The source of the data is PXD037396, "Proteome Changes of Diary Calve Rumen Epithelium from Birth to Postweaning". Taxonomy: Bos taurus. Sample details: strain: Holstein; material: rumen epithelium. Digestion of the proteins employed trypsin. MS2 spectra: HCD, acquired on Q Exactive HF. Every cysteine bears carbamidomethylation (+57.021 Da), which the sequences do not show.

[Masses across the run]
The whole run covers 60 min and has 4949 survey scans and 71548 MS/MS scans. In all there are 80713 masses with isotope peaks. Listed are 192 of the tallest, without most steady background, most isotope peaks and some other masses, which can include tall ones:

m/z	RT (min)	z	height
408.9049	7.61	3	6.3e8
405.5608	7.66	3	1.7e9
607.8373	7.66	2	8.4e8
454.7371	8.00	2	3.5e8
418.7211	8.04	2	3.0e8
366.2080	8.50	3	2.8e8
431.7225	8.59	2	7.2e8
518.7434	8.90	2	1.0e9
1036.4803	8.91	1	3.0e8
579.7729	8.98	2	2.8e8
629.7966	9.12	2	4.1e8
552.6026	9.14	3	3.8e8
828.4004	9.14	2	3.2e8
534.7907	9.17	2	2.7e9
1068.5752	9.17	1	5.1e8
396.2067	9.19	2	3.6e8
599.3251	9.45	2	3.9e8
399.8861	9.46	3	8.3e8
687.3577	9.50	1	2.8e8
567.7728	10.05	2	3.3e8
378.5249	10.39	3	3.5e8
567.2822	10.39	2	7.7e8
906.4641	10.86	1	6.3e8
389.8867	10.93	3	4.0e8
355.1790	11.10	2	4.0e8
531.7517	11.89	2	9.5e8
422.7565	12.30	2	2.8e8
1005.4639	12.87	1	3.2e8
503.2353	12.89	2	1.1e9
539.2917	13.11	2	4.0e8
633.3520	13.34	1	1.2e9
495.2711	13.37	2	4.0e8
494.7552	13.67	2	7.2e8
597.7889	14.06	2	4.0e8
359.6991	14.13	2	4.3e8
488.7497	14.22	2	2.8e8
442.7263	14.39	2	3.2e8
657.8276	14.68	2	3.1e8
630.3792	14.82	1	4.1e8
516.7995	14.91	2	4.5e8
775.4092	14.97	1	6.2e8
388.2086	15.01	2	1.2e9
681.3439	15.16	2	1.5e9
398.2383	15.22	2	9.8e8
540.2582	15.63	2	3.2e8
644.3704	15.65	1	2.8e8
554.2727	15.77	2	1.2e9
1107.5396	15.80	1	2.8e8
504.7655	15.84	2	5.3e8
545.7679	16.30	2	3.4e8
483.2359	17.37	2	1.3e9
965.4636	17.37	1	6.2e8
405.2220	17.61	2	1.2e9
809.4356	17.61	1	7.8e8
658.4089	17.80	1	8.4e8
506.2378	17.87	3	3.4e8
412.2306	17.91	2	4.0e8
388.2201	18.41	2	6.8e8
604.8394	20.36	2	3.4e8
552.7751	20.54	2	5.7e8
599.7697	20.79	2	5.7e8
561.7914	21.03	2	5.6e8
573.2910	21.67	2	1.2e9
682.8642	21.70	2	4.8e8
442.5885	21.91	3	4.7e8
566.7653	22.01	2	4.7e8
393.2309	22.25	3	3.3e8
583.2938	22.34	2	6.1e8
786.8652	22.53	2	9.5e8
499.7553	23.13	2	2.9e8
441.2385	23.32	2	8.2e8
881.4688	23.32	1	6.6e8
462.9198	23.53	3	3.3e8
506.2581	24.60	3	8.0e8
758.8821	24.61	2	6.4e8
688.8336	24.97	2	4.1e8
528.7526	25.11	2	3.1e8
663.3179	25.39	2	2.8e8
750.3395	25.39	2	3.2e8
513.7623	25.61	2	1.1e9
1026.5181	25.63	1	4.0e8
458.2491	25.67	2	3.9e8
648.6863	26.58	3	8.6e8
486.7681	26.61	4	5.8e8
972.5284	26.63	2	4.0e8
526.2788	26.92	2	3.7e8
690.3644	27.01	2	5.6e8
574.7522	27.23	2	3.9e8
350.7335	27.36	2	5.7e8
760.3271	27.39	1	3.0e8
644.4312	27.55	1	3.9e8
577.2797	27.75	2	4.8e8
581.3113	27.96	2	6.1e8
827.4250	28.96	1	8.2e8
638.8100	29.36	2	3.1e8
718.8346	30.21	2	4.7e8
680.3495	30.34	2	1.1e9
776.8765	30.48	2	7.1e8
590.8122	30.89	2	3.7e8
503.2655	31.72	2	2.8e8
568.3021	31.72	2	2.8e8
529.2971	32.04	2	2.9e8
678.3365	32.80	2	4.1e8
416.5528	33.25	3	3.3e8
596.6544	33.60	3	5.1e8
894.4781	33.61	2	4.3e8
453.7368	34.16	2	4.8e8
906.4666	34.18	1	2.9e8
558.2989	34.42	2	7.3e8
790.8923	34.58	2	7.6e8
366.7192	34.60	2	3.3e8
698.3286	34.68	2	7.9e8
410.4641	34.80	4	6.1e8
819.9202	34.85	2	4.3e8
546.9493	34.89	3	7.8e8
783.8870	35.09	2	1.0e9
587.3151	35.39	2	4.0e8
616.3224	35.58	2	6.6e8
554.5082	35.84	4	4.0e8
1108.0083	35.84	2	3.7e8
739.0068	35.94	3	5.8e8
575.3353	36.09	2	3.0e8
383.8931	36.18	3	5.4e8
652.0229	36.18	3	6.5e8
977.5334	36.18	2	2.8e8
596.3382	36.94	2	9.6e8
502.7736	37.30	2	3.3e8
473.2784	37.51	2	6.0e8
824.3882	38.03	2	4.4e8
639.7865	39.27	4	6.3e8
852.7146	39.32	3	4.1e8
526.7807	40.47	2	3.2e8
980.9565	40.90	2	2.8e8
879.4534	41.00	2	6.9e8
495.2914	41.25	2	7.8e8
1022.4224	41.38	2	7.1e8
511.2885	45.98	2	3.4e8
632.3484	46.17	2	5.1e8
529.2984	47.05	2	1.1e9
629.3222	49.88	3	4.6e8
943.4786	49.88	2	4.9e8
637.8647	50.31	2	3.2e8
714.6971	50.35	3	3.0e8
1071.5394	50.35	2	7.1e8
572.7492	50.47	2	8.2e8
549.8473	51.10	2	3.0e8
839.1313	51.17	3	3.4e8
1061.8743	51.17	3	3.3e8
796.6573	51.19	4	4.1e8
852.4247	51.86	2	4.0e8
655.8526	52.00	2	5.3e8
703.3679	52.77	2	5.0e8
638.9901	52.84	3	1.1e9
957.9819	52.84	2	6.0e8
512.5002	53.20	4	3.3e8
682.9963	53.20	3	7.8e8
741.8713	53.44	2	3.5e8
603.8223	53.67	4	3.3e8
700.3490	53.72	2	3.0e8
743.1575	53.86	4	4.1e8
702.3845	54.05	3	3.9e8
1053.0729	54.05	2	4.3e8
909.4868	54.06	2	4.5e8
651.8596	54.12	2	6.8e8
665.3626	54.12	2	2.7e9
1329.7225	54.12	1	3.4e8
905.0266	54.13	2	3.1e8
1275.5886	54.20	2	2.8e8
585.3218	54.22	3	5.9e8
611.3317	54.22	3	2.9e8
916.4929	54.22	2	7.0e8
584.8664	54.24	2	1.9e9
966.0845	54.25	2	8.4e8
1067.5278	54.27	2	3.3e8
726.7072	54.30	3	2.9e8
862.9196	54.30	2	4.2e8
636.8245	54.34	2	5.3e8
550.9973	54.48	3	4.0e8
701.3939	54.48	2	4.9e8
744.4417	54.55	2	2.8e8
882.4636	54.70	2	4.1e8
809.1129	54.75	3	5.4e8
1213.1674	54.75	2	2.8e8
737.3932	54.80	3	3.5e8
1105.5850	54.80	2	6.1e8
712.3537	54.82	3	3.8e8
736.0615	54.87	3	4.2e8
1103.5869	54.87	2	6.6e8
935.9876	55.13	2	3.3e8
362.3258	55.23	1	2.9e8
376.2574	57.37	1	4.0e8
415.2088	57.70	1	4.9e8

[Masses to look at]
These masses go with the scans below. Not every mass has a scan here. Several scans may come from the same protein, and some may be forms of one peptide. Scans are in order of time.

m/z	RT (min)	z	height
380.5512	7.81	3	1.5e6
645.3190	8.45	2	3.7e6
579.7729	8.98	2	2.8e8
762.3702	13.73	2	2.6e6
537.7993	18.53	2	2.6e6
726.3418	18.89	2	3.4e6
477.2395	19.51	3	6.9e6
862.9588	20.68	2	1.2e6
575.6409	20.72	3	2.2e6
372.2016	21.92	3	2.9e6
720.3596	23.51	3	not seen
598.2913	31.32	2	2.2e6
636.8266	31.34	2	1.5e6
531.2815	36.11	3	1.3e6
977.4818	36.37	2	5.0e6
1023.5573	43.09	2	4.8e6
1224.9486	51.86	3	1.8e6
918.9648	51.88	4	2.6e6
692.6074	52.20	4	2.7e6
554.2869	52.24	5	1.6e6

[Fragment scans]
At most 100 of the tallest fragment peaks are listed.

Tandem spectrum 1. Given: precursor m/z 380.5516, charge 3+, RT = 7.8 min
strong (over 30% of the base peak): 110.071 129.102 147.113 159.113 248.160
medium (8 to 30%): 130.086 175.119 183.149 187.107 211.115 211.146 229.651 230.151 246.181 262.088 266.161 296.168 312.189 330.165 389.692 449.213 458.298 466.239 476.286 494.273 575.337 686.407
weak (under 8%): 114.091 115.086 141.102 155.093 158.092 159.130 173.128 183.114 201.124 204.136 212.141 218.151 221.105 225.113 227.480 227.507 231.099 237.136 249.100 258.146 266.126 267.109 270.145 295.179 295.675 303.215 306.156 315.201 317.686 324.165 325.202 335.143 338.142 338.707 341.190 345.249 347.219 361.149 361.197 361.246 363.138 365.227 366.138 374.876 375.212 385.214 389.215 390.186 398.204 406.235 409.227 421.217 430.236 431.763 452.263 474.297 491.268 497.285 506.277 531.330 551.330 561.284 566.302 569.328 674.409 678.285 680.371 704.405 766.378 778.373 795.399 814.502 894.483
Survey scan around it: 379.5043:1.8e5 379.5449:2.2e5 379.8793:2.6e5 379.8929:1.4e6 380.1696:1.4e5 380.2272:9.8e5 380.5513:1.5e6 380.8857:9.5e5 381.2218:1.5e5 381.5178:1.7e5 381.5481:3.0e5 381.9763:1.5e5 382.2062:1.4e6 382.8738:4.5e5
Ion assignments: y1 +K at 147.11, y2 +V at 246.18, y3 +V at 345.25, y3^2+ at 173.13, y4 +E at 474.30, y5 +T at 575.34, y6 +V at 674.41, y7^2+ +H at 406.24, y9^2+ +AE at 506.28, b4 at 466.24, b7 +VTE at 795.40, b7^2+ at 398.20, b8 +V at 894.48, y1-H2O at 129.10, y1-NH3 at 130.09, b2-NH3 at 183.11, b4-NH3 at 449.21, b4-NH3^2+ at 225.11, b7-NH3 at 778.37, b7-NH3^2+ at 389.69, parent-NH3^3+ at 374.88, int(VTE) at 330.17, Imm-H at 110.07, parent-NH3^3+ isotope at 375.21
Possible peptides:
1) KAEHVTEVVK, probability 99%
Source protein: Tumor protein 63 (p63) (TP63, F1MKA9)
Further peaks fit a co-eluting peptide: SVHKVEPITK (3+), giving b2 at 187.11, y2 at 248.16, b3 at 324.17, y3 at 361.25, b4 at 452.26, y4 at 458.30, b5 at 551.33, b6 at 680.37, y6 at 686.41, y7 at 814.50

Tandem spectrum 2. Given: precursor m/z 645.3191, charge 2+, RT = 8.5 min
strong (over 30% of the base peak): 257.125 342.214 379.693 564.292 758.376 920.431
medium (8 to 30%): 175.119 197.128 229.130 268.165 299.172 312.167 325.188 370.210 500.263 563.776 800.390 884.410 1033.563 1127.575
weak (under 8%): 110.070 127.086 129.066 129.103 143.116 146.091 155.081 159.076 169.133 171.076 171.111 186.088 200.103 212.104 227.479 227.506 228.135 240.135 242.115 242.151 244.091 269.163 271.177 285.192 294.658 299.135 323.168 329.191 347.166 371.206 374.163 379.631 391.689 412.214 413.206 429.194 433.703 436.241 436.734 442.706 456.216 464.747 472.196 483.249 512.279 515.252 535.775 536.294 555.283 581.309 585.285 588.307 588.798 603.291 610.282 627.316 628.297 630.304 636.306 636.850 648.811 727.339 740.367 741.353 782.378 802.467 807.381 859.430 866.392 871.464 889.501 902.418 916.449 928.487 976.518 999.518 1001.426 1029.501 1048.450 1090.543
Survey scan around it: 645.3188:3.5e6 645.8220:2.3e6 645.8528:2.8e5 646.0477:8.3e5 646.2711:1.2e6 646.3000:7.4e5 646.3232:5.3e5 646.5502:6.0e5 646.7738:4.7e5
Ion assignments: no ion series assigned
Possible peptides: unknown

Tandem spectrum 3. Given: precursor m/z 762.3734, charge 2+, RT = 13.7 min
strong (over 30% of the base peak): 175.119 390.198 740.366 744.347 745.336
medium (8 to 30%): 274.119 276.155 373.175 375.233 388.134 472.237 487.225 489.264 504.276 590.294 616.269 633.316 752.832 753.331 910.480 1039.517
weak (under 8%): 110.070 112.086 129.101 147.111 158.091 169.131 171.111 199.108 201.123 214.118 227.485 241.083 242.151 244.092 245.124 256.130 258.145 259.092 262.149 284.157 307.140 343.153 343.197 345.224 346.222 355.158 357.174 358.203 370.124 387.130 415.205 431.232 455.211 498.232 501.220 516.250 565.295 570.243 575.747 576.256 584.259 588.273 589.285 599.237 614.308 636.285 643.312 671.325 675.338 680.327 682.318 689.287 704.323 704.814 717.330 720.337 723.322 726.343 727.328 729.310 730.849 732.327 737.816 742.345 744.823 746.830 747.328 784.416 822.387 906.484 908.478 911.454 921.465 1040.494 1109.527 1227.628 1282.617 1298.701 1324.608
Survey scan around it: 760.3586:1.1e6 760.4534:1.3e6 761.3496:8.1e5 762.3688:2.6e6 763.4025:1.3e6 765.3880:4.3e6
Ion assignments: y1 +R at 175.12, y6 at 636.29, y8 +SV at 822.39, y9 +V at 921.47, y11 +ST at 1109.53, y14 +SGA at 1324.61, b2 +TP at 199.11, b4 +SG at 343.15, b6 +AS at 501.22, y1-NH3 at 158.09, y7-H2O at 717.33, b7-H2O at 584.26, a2 at 171.11, a3 at 258.15, Imm-R-NH3 at 112.09
Possible peptides:
1) TPSGASTVSVGSSETR with an M+1 precursor, probability 35%
Source protein: Tumor protein 63 (p63) (TP63, F1MKA9), if the peptide is right

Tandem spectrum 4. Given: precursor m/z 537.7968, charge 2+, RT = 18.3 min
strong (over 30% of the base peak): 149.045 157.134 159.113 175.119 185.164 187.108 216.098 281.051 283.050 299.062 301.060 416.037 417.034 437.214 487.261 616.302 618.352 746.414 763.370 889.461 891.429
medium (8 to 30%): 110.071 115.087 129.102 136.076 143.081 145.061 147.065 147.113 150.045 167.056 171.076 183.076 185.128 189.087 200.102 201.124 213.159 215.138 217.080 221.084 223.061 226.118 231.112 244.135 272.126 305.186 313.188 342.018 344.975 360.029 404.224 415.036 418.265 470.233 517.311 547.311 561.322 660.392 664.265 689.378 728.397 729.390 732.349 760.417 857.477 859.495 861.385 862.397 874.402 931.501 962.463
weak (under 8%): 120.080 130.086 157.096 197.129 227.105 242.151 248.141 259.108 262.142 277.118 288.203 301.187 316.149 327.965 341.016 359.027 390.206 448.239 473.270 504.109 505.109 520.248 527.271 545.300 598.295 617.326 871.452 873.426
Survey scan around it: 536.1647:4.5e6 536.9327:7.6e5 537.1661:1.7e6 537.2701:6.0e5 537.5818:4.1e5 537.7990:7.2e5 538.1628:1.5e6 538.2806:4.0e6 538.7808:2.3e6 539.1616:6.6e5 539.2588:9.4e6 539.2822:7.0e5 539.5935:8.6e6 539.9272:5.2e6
Ion assignments: y1 +R at 175.12, y3 +TQ at 404.22, y4 +I at 517.31, y5 +T at 618.35, y6 +Q at 746.41, y7 +I at 859.50, b2 +SG at 145.06, b3 +A at 216.10, y6-H2O at 728.40, y6-NH3 at 729.39
Possible peptides:
1) SGAIQTITQR, probability 90%
Source protein: Small ribosomal subunit protein uS5m (MRPS5, Q2KID9)
Further peaks fit a co-eluting peptide: SVEAAAELSAK (2+), giving y1 at 147.11, b2 at 187.11, b3 at 316.15, y4 at 418.27, y5 at 547.31, y7 at 689.38, y8 at 760.42, y9 at 889.46

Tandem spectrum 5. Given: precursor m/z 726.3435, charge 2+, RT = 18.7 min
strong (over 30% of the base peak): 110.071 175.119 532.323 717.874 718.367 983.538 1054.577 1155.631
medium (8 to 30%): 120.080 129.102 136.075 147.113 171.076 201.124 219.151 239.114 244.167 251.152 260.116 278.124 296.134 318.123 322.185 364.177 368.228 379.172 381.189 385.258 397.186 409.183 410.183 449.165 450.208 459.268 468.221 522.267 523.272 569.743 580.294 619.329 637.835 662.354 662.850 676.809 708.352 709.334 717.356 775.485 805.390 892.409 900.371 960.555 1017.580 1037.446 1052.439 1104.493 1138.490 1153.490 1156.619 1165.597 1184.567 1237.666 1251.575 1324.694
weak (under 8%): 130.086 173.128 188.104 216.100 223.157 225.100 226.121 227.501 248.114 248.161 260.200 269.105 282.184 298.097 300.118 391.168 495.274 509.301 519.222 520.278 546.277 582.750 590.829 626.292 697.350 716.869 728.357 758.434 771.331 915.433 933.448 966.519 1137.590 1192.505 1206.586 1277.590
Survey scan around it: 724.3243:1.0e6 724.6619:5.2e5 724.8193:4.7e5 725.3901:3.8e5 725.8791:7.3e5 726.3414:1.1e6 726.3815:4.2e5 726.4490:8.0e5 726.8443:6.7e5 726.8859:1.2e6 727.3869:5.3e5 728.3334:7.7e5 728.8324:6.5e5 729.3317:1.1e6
Ion assignments: y1 +K at 147.11, y2 +L at 260.20, y6 at 771.33, y7 +E at 900.37, y8 +H at 1037.45, y8^2+ at 519.22, y9 +T at 1138.49, y9^2+ at 569.74, y10 +L at 1251.58, y10^2+ at 626.29, y11^2+ +T at 676.81, b2 +VT at 201.12, b10 at 1192.51, y1-H2O at 129.10, y1-NH3 at 130.09, a2 at 173.13, Imm-H at 110.07
Possible peptides:
1) VTLTHEEEACLK, carrying a sodium ion in place of a proton (+21.982 Da) at an undetermined site, probability 40%
Source protein: L-lactate dehydrogenase A chain (LDHA, P19858), if the peptide is right

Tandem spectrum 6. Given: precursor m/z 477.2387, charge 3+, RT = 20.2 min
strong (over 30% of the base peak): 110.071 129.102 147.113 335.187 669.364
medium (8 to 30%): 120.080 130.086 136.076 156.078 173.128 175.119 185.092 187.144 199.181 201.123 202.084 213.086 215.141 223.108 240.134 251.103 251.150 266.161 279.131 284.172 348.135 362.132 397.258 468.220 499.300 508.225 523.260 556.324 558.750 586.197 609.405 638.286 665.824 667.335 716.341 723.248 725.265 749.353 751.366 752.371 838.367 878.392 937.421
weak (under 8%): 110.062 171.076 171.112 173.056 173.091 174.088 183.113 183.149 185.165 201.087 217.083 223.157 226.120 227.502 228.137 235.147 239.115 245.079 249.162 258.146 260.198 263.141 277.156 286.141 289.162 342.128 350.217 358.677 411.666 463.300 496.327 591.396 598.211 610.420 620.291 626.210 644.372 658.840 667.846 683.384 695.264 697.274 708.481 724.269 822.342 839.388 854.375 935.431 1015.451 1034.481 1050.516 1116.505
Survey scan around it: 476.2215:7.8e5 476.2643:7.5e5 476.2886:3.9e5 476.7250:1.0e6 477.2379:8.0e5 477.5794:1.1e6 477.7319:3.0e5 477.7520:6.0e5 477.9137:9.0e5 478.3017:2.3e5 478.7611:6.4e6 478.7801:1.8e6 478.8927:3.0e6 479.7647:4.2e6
Ion assignments: y1 +K at 147.11, y2 +L at 260.20, y6 at 749.35, y7 +E at 878.39, y8 +H at 1015.45, y8^2+ at 508.23, y9 +T at 1116.51, y9^2+ at 558.75, y11^2+ +TL at 665.82, b2 +VT at 201.12, y1-H2O at 129.10, y1-NH3 at 130.09, b2-H2O at 183.11, a2 at 173.13, Imm-H at 110.07
Possible peptides:
1) VTLTHEEEACLK, probability 99%
Source protein: L-lactate dehydrogenase A chain (LDHA, P19858)

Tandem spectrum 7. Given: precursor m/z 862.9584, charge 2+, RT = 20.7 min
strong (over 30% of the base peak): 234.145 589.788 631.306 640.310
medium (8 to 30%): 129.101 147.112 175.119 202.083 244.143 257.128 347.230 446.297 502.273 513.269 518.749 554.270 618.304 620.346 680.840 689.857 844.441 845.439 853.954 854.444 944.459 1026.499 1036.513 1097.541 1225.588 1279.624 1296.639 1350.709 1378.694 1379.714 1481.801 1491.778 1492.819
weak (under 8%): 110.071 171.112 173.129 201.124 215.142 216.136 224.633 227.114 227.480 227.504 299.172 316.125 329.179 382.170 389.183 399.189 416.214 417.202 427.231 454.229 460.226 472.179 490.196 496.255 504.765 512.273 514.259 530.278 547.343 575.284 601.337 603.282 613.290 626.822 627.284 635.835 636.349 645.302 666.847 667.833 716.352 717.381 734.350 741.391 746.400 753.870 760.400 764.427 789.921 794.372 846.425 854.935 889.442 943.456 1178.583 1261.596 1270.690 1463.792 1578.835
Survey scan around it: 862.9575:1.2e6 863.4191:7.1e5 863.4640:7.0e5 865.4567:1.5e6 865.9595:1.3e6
Ion assignments: y1 +K at 147.11, y2 +S at 234.15, y3 +L at 347.23, y4 +V at 446.30, y5 +T at 547.34, y14 at 1481.80, y14^2+ at 741.39, b2 +SR at 244.14, b7 at 794.37, b8^2+ +L at 454.23, b9 +E at 1036.51, b9^2+ at 518.75, b10^2+ +A at 554.27, b11 +A at 1178.58, b11^2+ at 589.79, b12 +T at 1279.62, b12^2+ at 640.31, b13 +V at 1378.69, b13^2+ at 689.86, b14 +L at 1491.78, b14^2+ at 746.40, b15 +S at 1578.84, b15^2+ at 789.92, y1-H2O at 129.10, y2-H2O at 216.14, y14-H2O at 1463.79, b2-NH3 at 227.11, b8-H2O at 889.44, b12-H2O at 1261.60, b12-H2O^2+ at 631.31, b13-H2O^2+ at 680.84, parent-H2O^2+ at 853.95, parent-NH3^2+ at 854.44, int(TV-CO) at 173.13, int(TV) at 201.12, Imm-H at 110.07
Possible peptides:
1) SRPVGHCLEAATVLSK, probability 99%
Source protein: Pyruvate dehydrogenase E1 component subunit beta, mitochondrial (PDHB, P11966)

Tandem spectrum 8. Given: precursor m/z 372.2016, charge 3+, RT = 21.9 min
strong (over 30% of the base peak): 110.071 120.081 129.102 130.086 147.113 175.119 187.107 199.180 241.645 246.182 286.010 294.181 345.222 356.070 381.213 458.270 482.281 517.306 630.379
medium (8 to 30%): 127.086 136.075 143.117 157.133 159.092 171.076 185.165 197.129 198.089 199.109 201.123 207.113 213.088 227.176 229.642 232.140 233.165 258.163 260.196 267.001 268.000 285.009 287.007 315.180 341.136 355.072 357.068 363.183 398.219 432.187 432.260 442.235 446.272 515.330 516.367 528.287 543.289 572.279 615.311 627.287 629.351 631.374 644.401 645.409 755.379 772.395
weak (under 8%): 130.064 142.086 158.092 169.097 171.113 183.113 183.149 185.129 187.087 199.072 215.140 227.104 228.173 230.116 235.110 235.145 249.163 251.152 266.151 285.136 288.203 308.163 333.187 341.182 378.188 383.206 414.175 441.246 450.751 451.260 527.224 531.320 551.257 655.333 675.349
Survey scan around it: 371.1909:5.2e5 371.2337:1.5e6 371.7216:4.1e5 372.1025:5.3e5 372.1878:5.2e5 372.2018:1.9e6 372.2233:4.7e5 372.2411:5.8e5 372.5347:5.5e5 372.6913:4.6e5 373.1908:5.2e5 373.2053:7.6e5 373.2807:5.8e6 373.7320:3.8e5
Ion assignments: y1 +K at 147.11, y2 +V at 246.18, y3 +W at 432.26, y5 +DQ at 675.35, y6 +P at 772.40, y7^2+ +K at 450.75, y1-H2O at 129.10, y1-NH3 at 130.09, y2-H2O at 228.17, y4-NH3 at 543.29, y6-NH3 at 755.38, y6-NH3^2+ at 378.19, y7-NH3^2+ at 442.24, a2 at 187.11, Imm-W at 159.09
Possible peptides:
1) DVKPDQWVK, probability 99%
Source protein: Aminopeptidase (NPEPPS, E1BP91)

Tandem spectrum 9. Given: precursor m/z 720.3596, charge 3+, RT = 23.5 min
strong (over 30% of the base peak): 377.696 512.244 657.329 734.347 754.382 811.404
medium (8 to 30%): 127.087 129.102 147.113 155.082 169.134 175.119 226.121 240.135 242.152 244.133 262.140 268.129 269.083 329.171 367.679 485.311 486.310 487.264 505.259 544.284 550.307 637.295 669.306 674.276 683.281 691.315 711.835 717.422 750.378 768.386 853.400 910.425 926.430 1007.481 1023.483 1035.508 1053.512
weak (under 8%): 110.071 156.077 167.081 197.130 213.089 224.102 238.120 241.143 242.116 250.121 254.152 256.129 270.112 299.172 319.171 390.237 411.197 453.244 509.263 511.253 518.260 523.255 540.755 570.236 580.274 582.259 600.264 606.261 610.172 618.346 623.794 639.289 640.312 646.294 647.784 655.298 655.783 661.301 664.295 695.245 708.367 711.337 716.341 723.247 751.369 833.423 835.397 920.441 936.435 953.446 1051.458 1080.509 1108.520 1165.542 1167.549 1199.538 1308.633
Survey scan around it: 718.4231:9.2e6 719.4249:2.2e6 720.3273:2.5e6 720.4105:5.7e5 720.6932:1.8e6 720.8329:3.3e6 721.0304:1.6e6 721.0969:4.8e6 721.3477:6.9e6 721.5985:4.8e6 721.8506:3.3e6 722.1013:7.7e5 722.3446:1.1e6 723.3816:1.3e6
Ion assignments: y1 +K at 147.11, y5 at 523.26, y6 +G at 580.27, y7 +G at 637.30, y8 +P at 734.35, y8^2+ at 367.68, y9 +V at 833.42, y10 +S at 920.44, y11 +S at 1007.48, b7 at 768.39, b10 +PST at 1053.51, y1-H2O at 129.10, y8-H2O at 716.34, b2-H2O at 240.14, b7-H2O at 750.38, b10-H2O at 1035.51, b10-H2O^2+ at 518.26, b13-H2O at 1308.63, int(PEANV) at 511.25
Possible peptides:
1) EKPEANVPSTVSSVPGGSGMTK, probability 90%
Source protein: Craniofacial development protein 2 (CFDP2, O02751)

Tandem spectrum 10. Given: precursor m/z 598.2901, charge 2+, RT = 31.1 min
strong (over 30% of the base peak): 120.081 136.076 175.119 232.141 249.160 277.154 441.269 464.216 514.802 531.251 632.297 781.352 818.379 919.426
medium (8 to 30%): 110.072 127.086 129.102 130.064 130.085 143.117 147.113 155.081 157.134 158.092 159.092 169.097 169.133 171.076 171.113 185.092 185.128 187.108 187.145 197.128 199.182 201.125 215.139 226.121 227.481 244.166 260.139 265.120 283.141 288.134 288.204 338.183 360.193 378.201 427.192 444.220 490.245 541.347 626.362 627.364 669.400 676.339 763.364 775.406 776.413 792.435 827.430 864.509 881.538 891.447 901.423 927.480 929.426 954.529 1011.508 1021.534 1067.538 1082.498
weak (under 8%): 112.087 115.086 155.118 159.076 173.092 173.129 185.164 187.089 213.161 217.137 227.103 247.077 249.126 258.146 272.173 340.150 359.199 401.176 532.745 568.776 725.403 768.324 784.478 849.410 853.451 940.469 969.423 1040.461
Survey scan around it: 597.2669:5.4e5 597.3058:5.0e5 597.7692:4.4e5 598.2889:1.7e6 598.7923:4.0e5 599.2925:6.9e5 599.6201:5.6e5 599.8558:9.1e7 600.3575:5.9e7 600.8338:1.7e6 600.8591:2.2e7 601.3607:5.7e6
Ion assignments: y1 +R at 175.12, y2 +G at 232.14, y4 +PD at 444.22, y5 +S at 531.25, y6 +T at 632.30, y7 +W at 818.38, y8 +T at 919.43, y9 +Y at 1082.50, b2 +LY at 277.15, b3 +T at 378.20, b7 at 849.41, y1-NH3 at 158.09, y4-NH3 at 427.19, y7-NH3^2+ at 401.18, y8-H2O at 901.42, y9-H2O^2+ at 532.75, b3-H2O at 360.19, a2 at 249.16, Imm-R-NH3 at 112.09, Imm-Y at 136.08, Imm-W at 159.09
Possible peptides:
1) LYTWTSPDGR, probability 99%
Source protein: Craniofacial development protein 2 (CFDP2, O02751)

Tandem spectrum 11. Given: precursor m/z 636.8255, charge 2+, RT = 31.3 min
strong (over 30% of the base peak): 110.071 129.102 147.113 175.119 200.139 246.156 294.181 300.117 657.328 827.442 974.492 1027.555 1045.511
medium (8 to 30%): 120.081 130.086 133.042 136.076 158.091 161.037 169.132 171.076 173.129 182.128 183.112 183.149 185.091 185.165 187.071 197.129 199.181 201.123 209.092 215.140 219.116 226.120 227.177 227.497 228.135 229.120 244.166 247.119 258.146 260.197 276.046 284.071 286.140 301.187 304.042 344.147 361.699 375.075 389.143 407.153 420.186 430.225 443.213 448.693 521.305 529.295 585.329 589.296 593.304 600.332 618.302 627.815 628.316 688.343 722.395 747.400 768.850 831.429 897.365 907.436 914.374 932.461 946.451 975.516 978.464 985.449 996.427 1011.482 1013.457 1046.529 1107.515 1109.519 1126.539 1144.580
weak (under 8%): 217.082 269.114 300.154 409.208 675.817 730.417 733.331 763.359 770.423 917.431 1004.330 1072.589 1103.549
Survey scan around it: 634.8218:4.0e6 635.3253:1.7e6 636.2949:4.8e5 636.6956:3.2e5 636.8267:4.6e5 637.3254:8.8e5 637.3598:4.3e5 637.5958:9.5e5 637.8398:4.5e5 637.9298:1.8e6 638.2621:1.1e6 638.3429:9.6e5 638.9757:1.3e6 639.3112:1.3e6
Ion assignments: y1 +K at 147.11, y2 +I at 260.20, y7 at 831.43, y8 +D at 946.45, y9 +V at 1045.51, y10 +V at 1144.58, b2 +QV at 228.14, b7 at 763.36, b8 +E(na) at 914.37, b9 +V at 1013.46, b10 +I at 1126.54, y1-H2O at 129.10, y1-NH3 at 130.09, b8-NH3 at 897.37, b9-NH3 at 996.43, b10-NH3 at 1109.52, a2 at 200.14, parent-H2O^2+ at 627.82, parent-NH3^2+ at 628.32, Imm-Y at 136.08
Possible peptides:
1) QVVDSAYEVIK + a sodium ion in place of a proton (+21.982 Da) (site open), probability 90%
Source protein: L-lactate dehydrogenase A chain (LDHA, P19858)

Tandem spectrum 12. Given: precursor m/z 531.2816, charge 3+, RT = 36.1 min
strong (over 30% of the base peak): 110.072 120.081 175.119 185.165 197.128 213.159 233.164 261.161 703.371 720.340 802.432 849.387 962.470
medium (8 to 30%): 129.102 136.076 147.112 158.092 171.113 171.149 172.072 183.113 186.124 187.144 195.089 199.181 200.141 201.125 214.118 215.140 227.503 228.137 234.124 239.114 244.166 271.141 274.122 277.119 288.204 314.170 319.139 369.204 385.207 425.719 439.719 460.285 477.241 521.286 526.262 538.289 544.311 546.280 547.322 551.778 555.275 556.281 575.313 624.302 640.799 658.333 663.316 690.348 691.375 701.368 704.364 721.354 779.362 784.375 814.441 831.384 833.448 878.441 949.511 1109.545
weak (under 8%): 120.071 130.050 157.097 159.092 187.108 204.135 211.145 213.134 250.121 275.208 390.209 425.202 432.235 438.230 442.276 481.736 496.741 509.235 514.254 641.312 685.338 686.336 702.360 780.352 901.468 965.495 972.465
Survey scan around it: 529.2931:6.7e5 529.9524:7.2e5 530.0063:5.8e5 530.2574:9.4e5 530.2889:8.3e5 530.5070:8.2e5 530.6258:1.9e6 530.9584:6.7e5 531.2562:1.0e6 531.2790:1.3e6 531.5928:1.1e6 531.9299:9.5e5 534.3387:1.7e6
Ion assignments: y1 +R at 175.12, y4 +TSY at 526.26, y5 +H at 663.32, y6 +G at 720.34, y7 +E at 849.39, y7^2+ at 425.20, y8 +I at 962.47, y8^2+ at 481.74, y9 +F at 1109.55, y9^2+ at 555.28, y11^2+ +GN at 640.80, y12^2+ +V at 690.35, b2 +VL at 213.16, y1-NH3 at 158.09, y4-NH3 at 509.24, y7-H2O at 831.38, b11-H2O^2+ at 575.31, a2 at 185.17, int(VGN) at 271.14, int(GNF) at 319.14, Imm-H at 110.07, Imm-F at 120.08, Imm-Y at 136.08
Possible peptides:
1) VLVGNFIEGHTSYR, probability 99%
Source protein: Zinc finger CCCH-type containing, antiviral 1 (ZC3HAV1, E1BCF8)

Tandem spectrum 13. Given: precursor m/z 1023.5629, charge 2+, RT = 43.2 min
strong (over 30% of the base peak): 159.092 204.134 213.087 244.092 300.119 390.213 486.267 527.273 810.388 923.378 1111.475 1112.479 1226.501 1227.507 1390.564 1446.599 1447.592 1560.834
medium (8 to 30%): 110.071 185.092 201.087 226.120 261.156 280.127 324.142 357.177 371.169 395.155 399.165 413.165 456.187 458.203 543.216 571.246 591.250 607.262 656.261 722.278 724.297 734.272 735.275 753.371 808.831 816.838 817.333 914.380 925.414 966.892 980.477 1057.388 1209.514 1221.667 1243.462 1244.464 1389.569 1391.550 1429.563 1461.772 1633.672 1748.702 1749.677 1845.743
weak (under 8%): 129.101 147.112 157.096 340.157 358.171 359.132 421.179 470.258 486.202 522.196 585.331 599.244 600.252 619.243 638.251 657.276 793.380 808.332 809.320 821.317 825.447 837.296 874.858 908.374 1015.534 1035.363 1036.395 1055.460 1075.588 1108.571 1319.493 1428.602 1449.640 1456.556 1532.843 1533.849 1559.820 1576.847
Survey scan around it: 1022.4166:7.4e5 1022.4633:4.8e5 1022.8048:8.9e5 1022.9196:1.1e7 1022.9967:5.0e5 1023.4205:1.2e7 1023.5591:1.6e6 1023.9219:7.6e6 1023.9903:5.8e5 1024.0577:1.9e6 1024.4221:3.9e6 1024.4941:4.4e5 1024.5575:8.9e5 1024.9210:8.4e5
Ion assignments: y1 +K at 147.11, y2 +N at 261.16, y4 +PQ at 486.27, y5 +V at 585.33, y8 +EEH at 980.48, y9 +K at 1108.57, y10 +L at 1221.67, y13 +QNL at 1576.85, b2 +DQ at 244.09, b3 +L at 357.18, b4 +I at 470.26, b7 +QNL at 825.45, b12 at 1461.77, b13 +V at 1560.83, y1-H2O at 129.10, y13-NH3 at 1559.82, a13 at 1532.84, Imm-H at 110.07, a13 isotope at 1533.85
Possible peptides:
1) DQLIQNLLKEEHVPQNK, probability 90%
Source protein: L-lactate dehydrogenase A chain (LDHA, P19858)

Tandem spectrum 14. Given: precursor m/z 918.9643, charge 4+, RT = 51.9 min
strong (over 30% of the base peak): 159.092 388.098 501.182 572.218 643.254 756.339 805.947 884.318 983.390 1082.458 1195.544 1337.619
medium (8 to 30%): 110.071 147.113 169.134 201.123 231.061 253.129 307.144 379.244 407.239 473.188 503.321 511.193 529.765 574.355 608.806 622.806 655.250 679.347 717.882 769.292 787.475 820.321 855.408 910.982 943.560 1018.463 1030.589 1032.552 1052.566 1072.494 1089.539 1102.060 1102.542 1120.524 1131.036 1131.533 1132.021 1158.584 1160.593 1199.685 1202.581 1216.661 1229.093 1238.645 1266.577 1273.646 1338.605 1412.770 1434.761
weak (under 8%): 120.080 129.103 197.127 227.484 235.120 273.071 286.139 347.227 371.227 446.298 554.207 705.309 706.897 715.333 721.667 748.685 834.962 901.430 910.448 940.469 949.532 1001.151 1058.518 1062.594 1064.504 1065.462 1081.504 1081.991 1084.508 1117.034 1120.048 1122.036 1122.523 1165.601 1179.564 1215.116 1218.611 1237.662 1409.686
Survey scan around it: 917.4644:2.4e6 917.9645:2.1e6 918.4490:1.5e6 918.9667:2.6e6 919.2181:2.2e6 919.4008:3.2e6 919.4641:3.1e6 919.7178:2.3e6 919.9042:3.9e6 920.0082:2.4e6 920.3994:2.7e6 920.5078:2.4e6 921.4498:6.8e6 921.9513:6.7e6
Ion assignments: y1 +K at 147.11, y3 +SL at 347.23, y4 +V at 446.30, y5 +G at 503.32, y6 +A at 574.36, y8 +NV at 787.48, y10 +GV at 943.56, y11 +S at 1030.59, y12 +W at 1216.66, y14 +PV at 1412.77, y14^2+ at 706.90, y19^2+ at 940.47, y22^2+ +GEH at 1102.06, y23^2+ +L at 1158.58, y24^2+ +I at 1215.12, y31^3+ at 1089.54, b4 at 407.24, b10 at 1058.52, b10^2+ at 529.77, b11^2+ +W at 622.81, b12^2+ +I at 679.35, b20^2+ at 1081.50, b21^2+ +V at 1131.04, b22^2+ +P at 1179.56, b23^2+ +V at 1229.09, y1-H2O at 129.10, y17-NH3^2+ at 834.96, b20-H2O^2+ at 1072.49, b21-H2O^2+ at 1122.04, a4 at 379.24, Imm-H at 110.07, Imm-W at 159.09, b21^2+ isotope at 1131.53
Possible peptides:
1) LGVHPLSCHGWILGEHGDSSVPVWSGVNVAGVSLK with a sodium ion in place of a proton (+21.982 Da); the site is not settled, probability 90%
Source protein: L-lactate dehydrogenase A chain (LDHA, P19858)

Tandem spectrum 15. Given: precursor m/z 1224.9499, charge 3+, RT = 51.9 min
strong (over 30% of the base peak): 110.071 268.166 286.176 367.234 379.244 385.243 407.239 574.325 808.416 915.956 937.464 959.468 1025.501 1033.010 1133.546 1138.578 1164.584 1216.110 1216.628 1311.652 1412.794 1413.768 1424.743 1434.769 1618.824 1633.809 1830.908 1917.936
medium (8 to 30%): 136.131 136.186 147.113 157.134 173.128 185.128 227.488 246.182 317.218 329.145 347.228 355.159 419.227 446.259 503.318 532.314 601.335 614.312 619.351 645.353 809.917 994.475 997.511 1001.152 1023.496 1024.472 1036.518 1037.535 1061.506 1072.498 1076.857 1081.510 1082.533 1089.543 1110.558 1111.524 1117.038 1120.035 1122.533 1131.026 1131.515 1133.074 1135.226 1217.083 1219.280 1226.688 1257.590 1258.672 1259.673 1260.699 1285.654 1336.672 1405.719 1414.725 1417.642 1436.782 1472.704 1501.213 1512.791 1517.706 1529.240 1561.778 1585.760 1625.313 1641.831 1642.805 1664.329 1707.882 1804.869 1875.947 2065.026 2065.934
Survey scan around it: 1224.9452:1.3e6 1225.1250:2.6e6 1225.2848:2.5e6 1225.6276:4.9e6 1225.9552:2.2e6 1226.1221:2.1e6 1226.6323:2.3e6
Ion assignments: y1 +K at 147.11, y3 +SL at 347.23, y5 +GV at 503.32, y14 at 1412.79, y26^2+ at 1336.67, y31^2+ at 1633.81, y32^3+ +H at 1135.23, b4 at 407.24, b18^2+ at 994.48, b21^2+ +SSV at 1131.03, b30^2+ at 1585.76, b20-H2O^2+ at 1072.50, a4 at 379.24, parent-NH3^3+ at 1219.28, Imm-H at 110.07
Possible peptides:
1) LGVHPLSCHGWILGEHGDSSVPVWSGVNVAGVSLK with a sodium ion in place of a proton (+21.982 Da) (unlocalised), probability 40%
Source protein: L-lactate dehydrogenase A chain (LDHA, P19858), if the peptide is right

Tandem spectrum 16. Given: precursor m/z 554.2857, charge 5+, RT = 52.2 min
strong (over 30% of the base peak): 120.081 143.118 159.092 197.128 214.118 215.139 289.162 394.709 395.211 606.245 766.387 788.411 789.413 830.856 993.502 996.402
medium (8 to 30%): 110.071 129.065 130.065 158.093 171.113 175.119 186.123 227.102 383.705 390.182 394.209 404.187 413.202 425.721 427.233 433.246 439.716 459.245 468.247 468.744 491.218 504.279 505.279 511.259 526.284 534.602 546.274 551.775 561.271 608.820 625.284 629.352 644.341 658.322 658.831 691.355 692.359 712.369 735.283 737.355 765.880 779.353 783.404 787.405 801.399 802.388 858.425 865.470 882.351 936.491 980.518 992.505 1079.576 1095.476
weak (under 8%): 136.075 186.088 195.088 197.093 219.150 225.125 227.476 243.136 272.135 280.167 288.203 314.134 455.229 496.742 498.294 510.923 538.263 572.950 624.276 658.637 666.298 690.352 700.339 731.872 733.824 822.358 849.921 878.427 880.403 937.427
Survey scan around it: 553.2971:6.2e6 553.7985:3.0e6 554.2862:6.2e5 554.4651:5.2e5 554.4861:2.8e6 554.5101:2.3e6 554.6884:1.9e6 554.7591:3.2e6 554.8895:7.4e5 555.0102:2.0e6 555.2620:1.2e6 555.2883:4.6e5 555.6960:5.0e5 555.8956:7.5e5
Ion assignments: y1 +R at 175.12, y3 +HF at 459.25, y5 +GI at 629.35, y6^2+ +H at 383.71, y7 +V at 865.47, y7^2+ at 433.25, y7^3+ at 289.16, y8 +D at 980.52, y9 +V at 1079.58, y10^2+ +H at 608.82, y11^2+ +A at 644.34, y14^2+ +GGE at 765.88, y14^3+ at 510.92, y15^2+ +A at 801.40, y15^3+ at 534.60, y16^2+ +N at 858.43, b2 +GL at 171.11, y1-NH3 at 158.09, y12-NH3^2+ at 700.34, b20-H2O^2+ at 992.51, a2 at 143.12, int(AGG) at 186.09, int(PES) at 314.13, int(PESV) at 413.20, int(PESVI) at 526.28, int(PESVIW) at 712.37, Imm-H at 110.07, Imm-F at 120.08, Imm-W at 159.09, y14^3+ isotope at 511.26, y14^2+ isotope at 766.39
Possible peptides:
1) GLPESVIWAVNAGGEAHVDVHGIHFR, probability 99%
Source protein: Malectin (MLEC, A0AAA9TDE9)

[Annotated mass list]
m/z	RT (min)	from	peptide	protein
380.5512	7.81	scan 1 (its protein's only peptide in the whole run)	KAEHVTEVVK	TP63 (rests on one peptide)
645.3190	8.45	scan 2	no label	-
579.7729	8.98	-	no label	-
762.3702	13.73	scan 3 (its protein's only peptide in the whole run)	TPSGASTVSVGSSETR with an M+1 precursor (only a guess)	TP63, if the peptide is right (rests on one peptide)
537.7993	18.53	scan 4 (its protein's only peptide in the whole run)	SGAIQTITQR	MRPS5 (rests on one peptide)
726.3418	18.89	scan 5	VTLTHEEEACLK with a sodium ion in place of a proton (+21.982 Da) (unlocalised) (only a guess)	LDHA, if the peptide is right
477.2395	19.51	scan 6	VTLTHEEEACLK	LDHA
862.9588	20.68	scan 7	SRPVGHCLEAATVLSK	PDHB
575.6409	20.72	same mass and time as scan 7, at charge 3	SRPVGHCLEAATVLSK	PDHB
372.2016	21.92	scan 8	DVKPDQWVK	NPEPPS
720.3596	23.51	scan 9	EKPEANVPSTVSSVPGGSGMTK	CFDP2
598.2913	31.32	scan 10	LYTWTSPDGR	CFDP2
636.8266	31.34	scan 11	QVVDSAYEVIK, carrying a sodium ion in place of a proton (+21.982 Da) at an undetermined site	LDHA
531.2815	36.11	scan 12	VLVGNFIEGHTSYR	ZC3HAV1
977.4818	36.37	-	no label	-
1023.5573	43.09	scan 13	DQLIQNLLKEEHVPQNK	LDHA
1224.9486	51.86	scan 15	LGVHPLSCHGWILGEHGDSSVPVWSGVNVAGVSLK with a sodium ion in place of a proton (+21.982 Da) (unlocalised) (only a guess)	LDHA, if the peptide is right
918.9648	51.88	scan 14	LGVHPLSCHGWILGEHGDSSVPVWSGVNVAGVSLK with a sodium ion in place of a proton (+21.982 Da); the site is not settled	LDHA
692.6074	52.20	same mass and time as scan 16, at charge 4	GLPESVIWAVNAGGEAHVDVHGIHFR	MLEC
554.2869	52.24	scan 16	GLPESVIWAVNAGGEAHVDVHGIHFR	MLEC

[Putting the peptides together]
- Scans 6, 11, 13 and 14: 4 peptides of L-lactate dehydrogenase A chain (LDHA, P19858). These scans cover residues 6-22, 178-212, 233-243 and 306-317 of its 332 residues. Scans 5 and 15 may belong here too.
- Scans 9 and 10: 2 peptides of Craniofacial development protein 2 (CFDP2, O02751). These scans cover residues 434-443 and 520-541 of its 592 residues.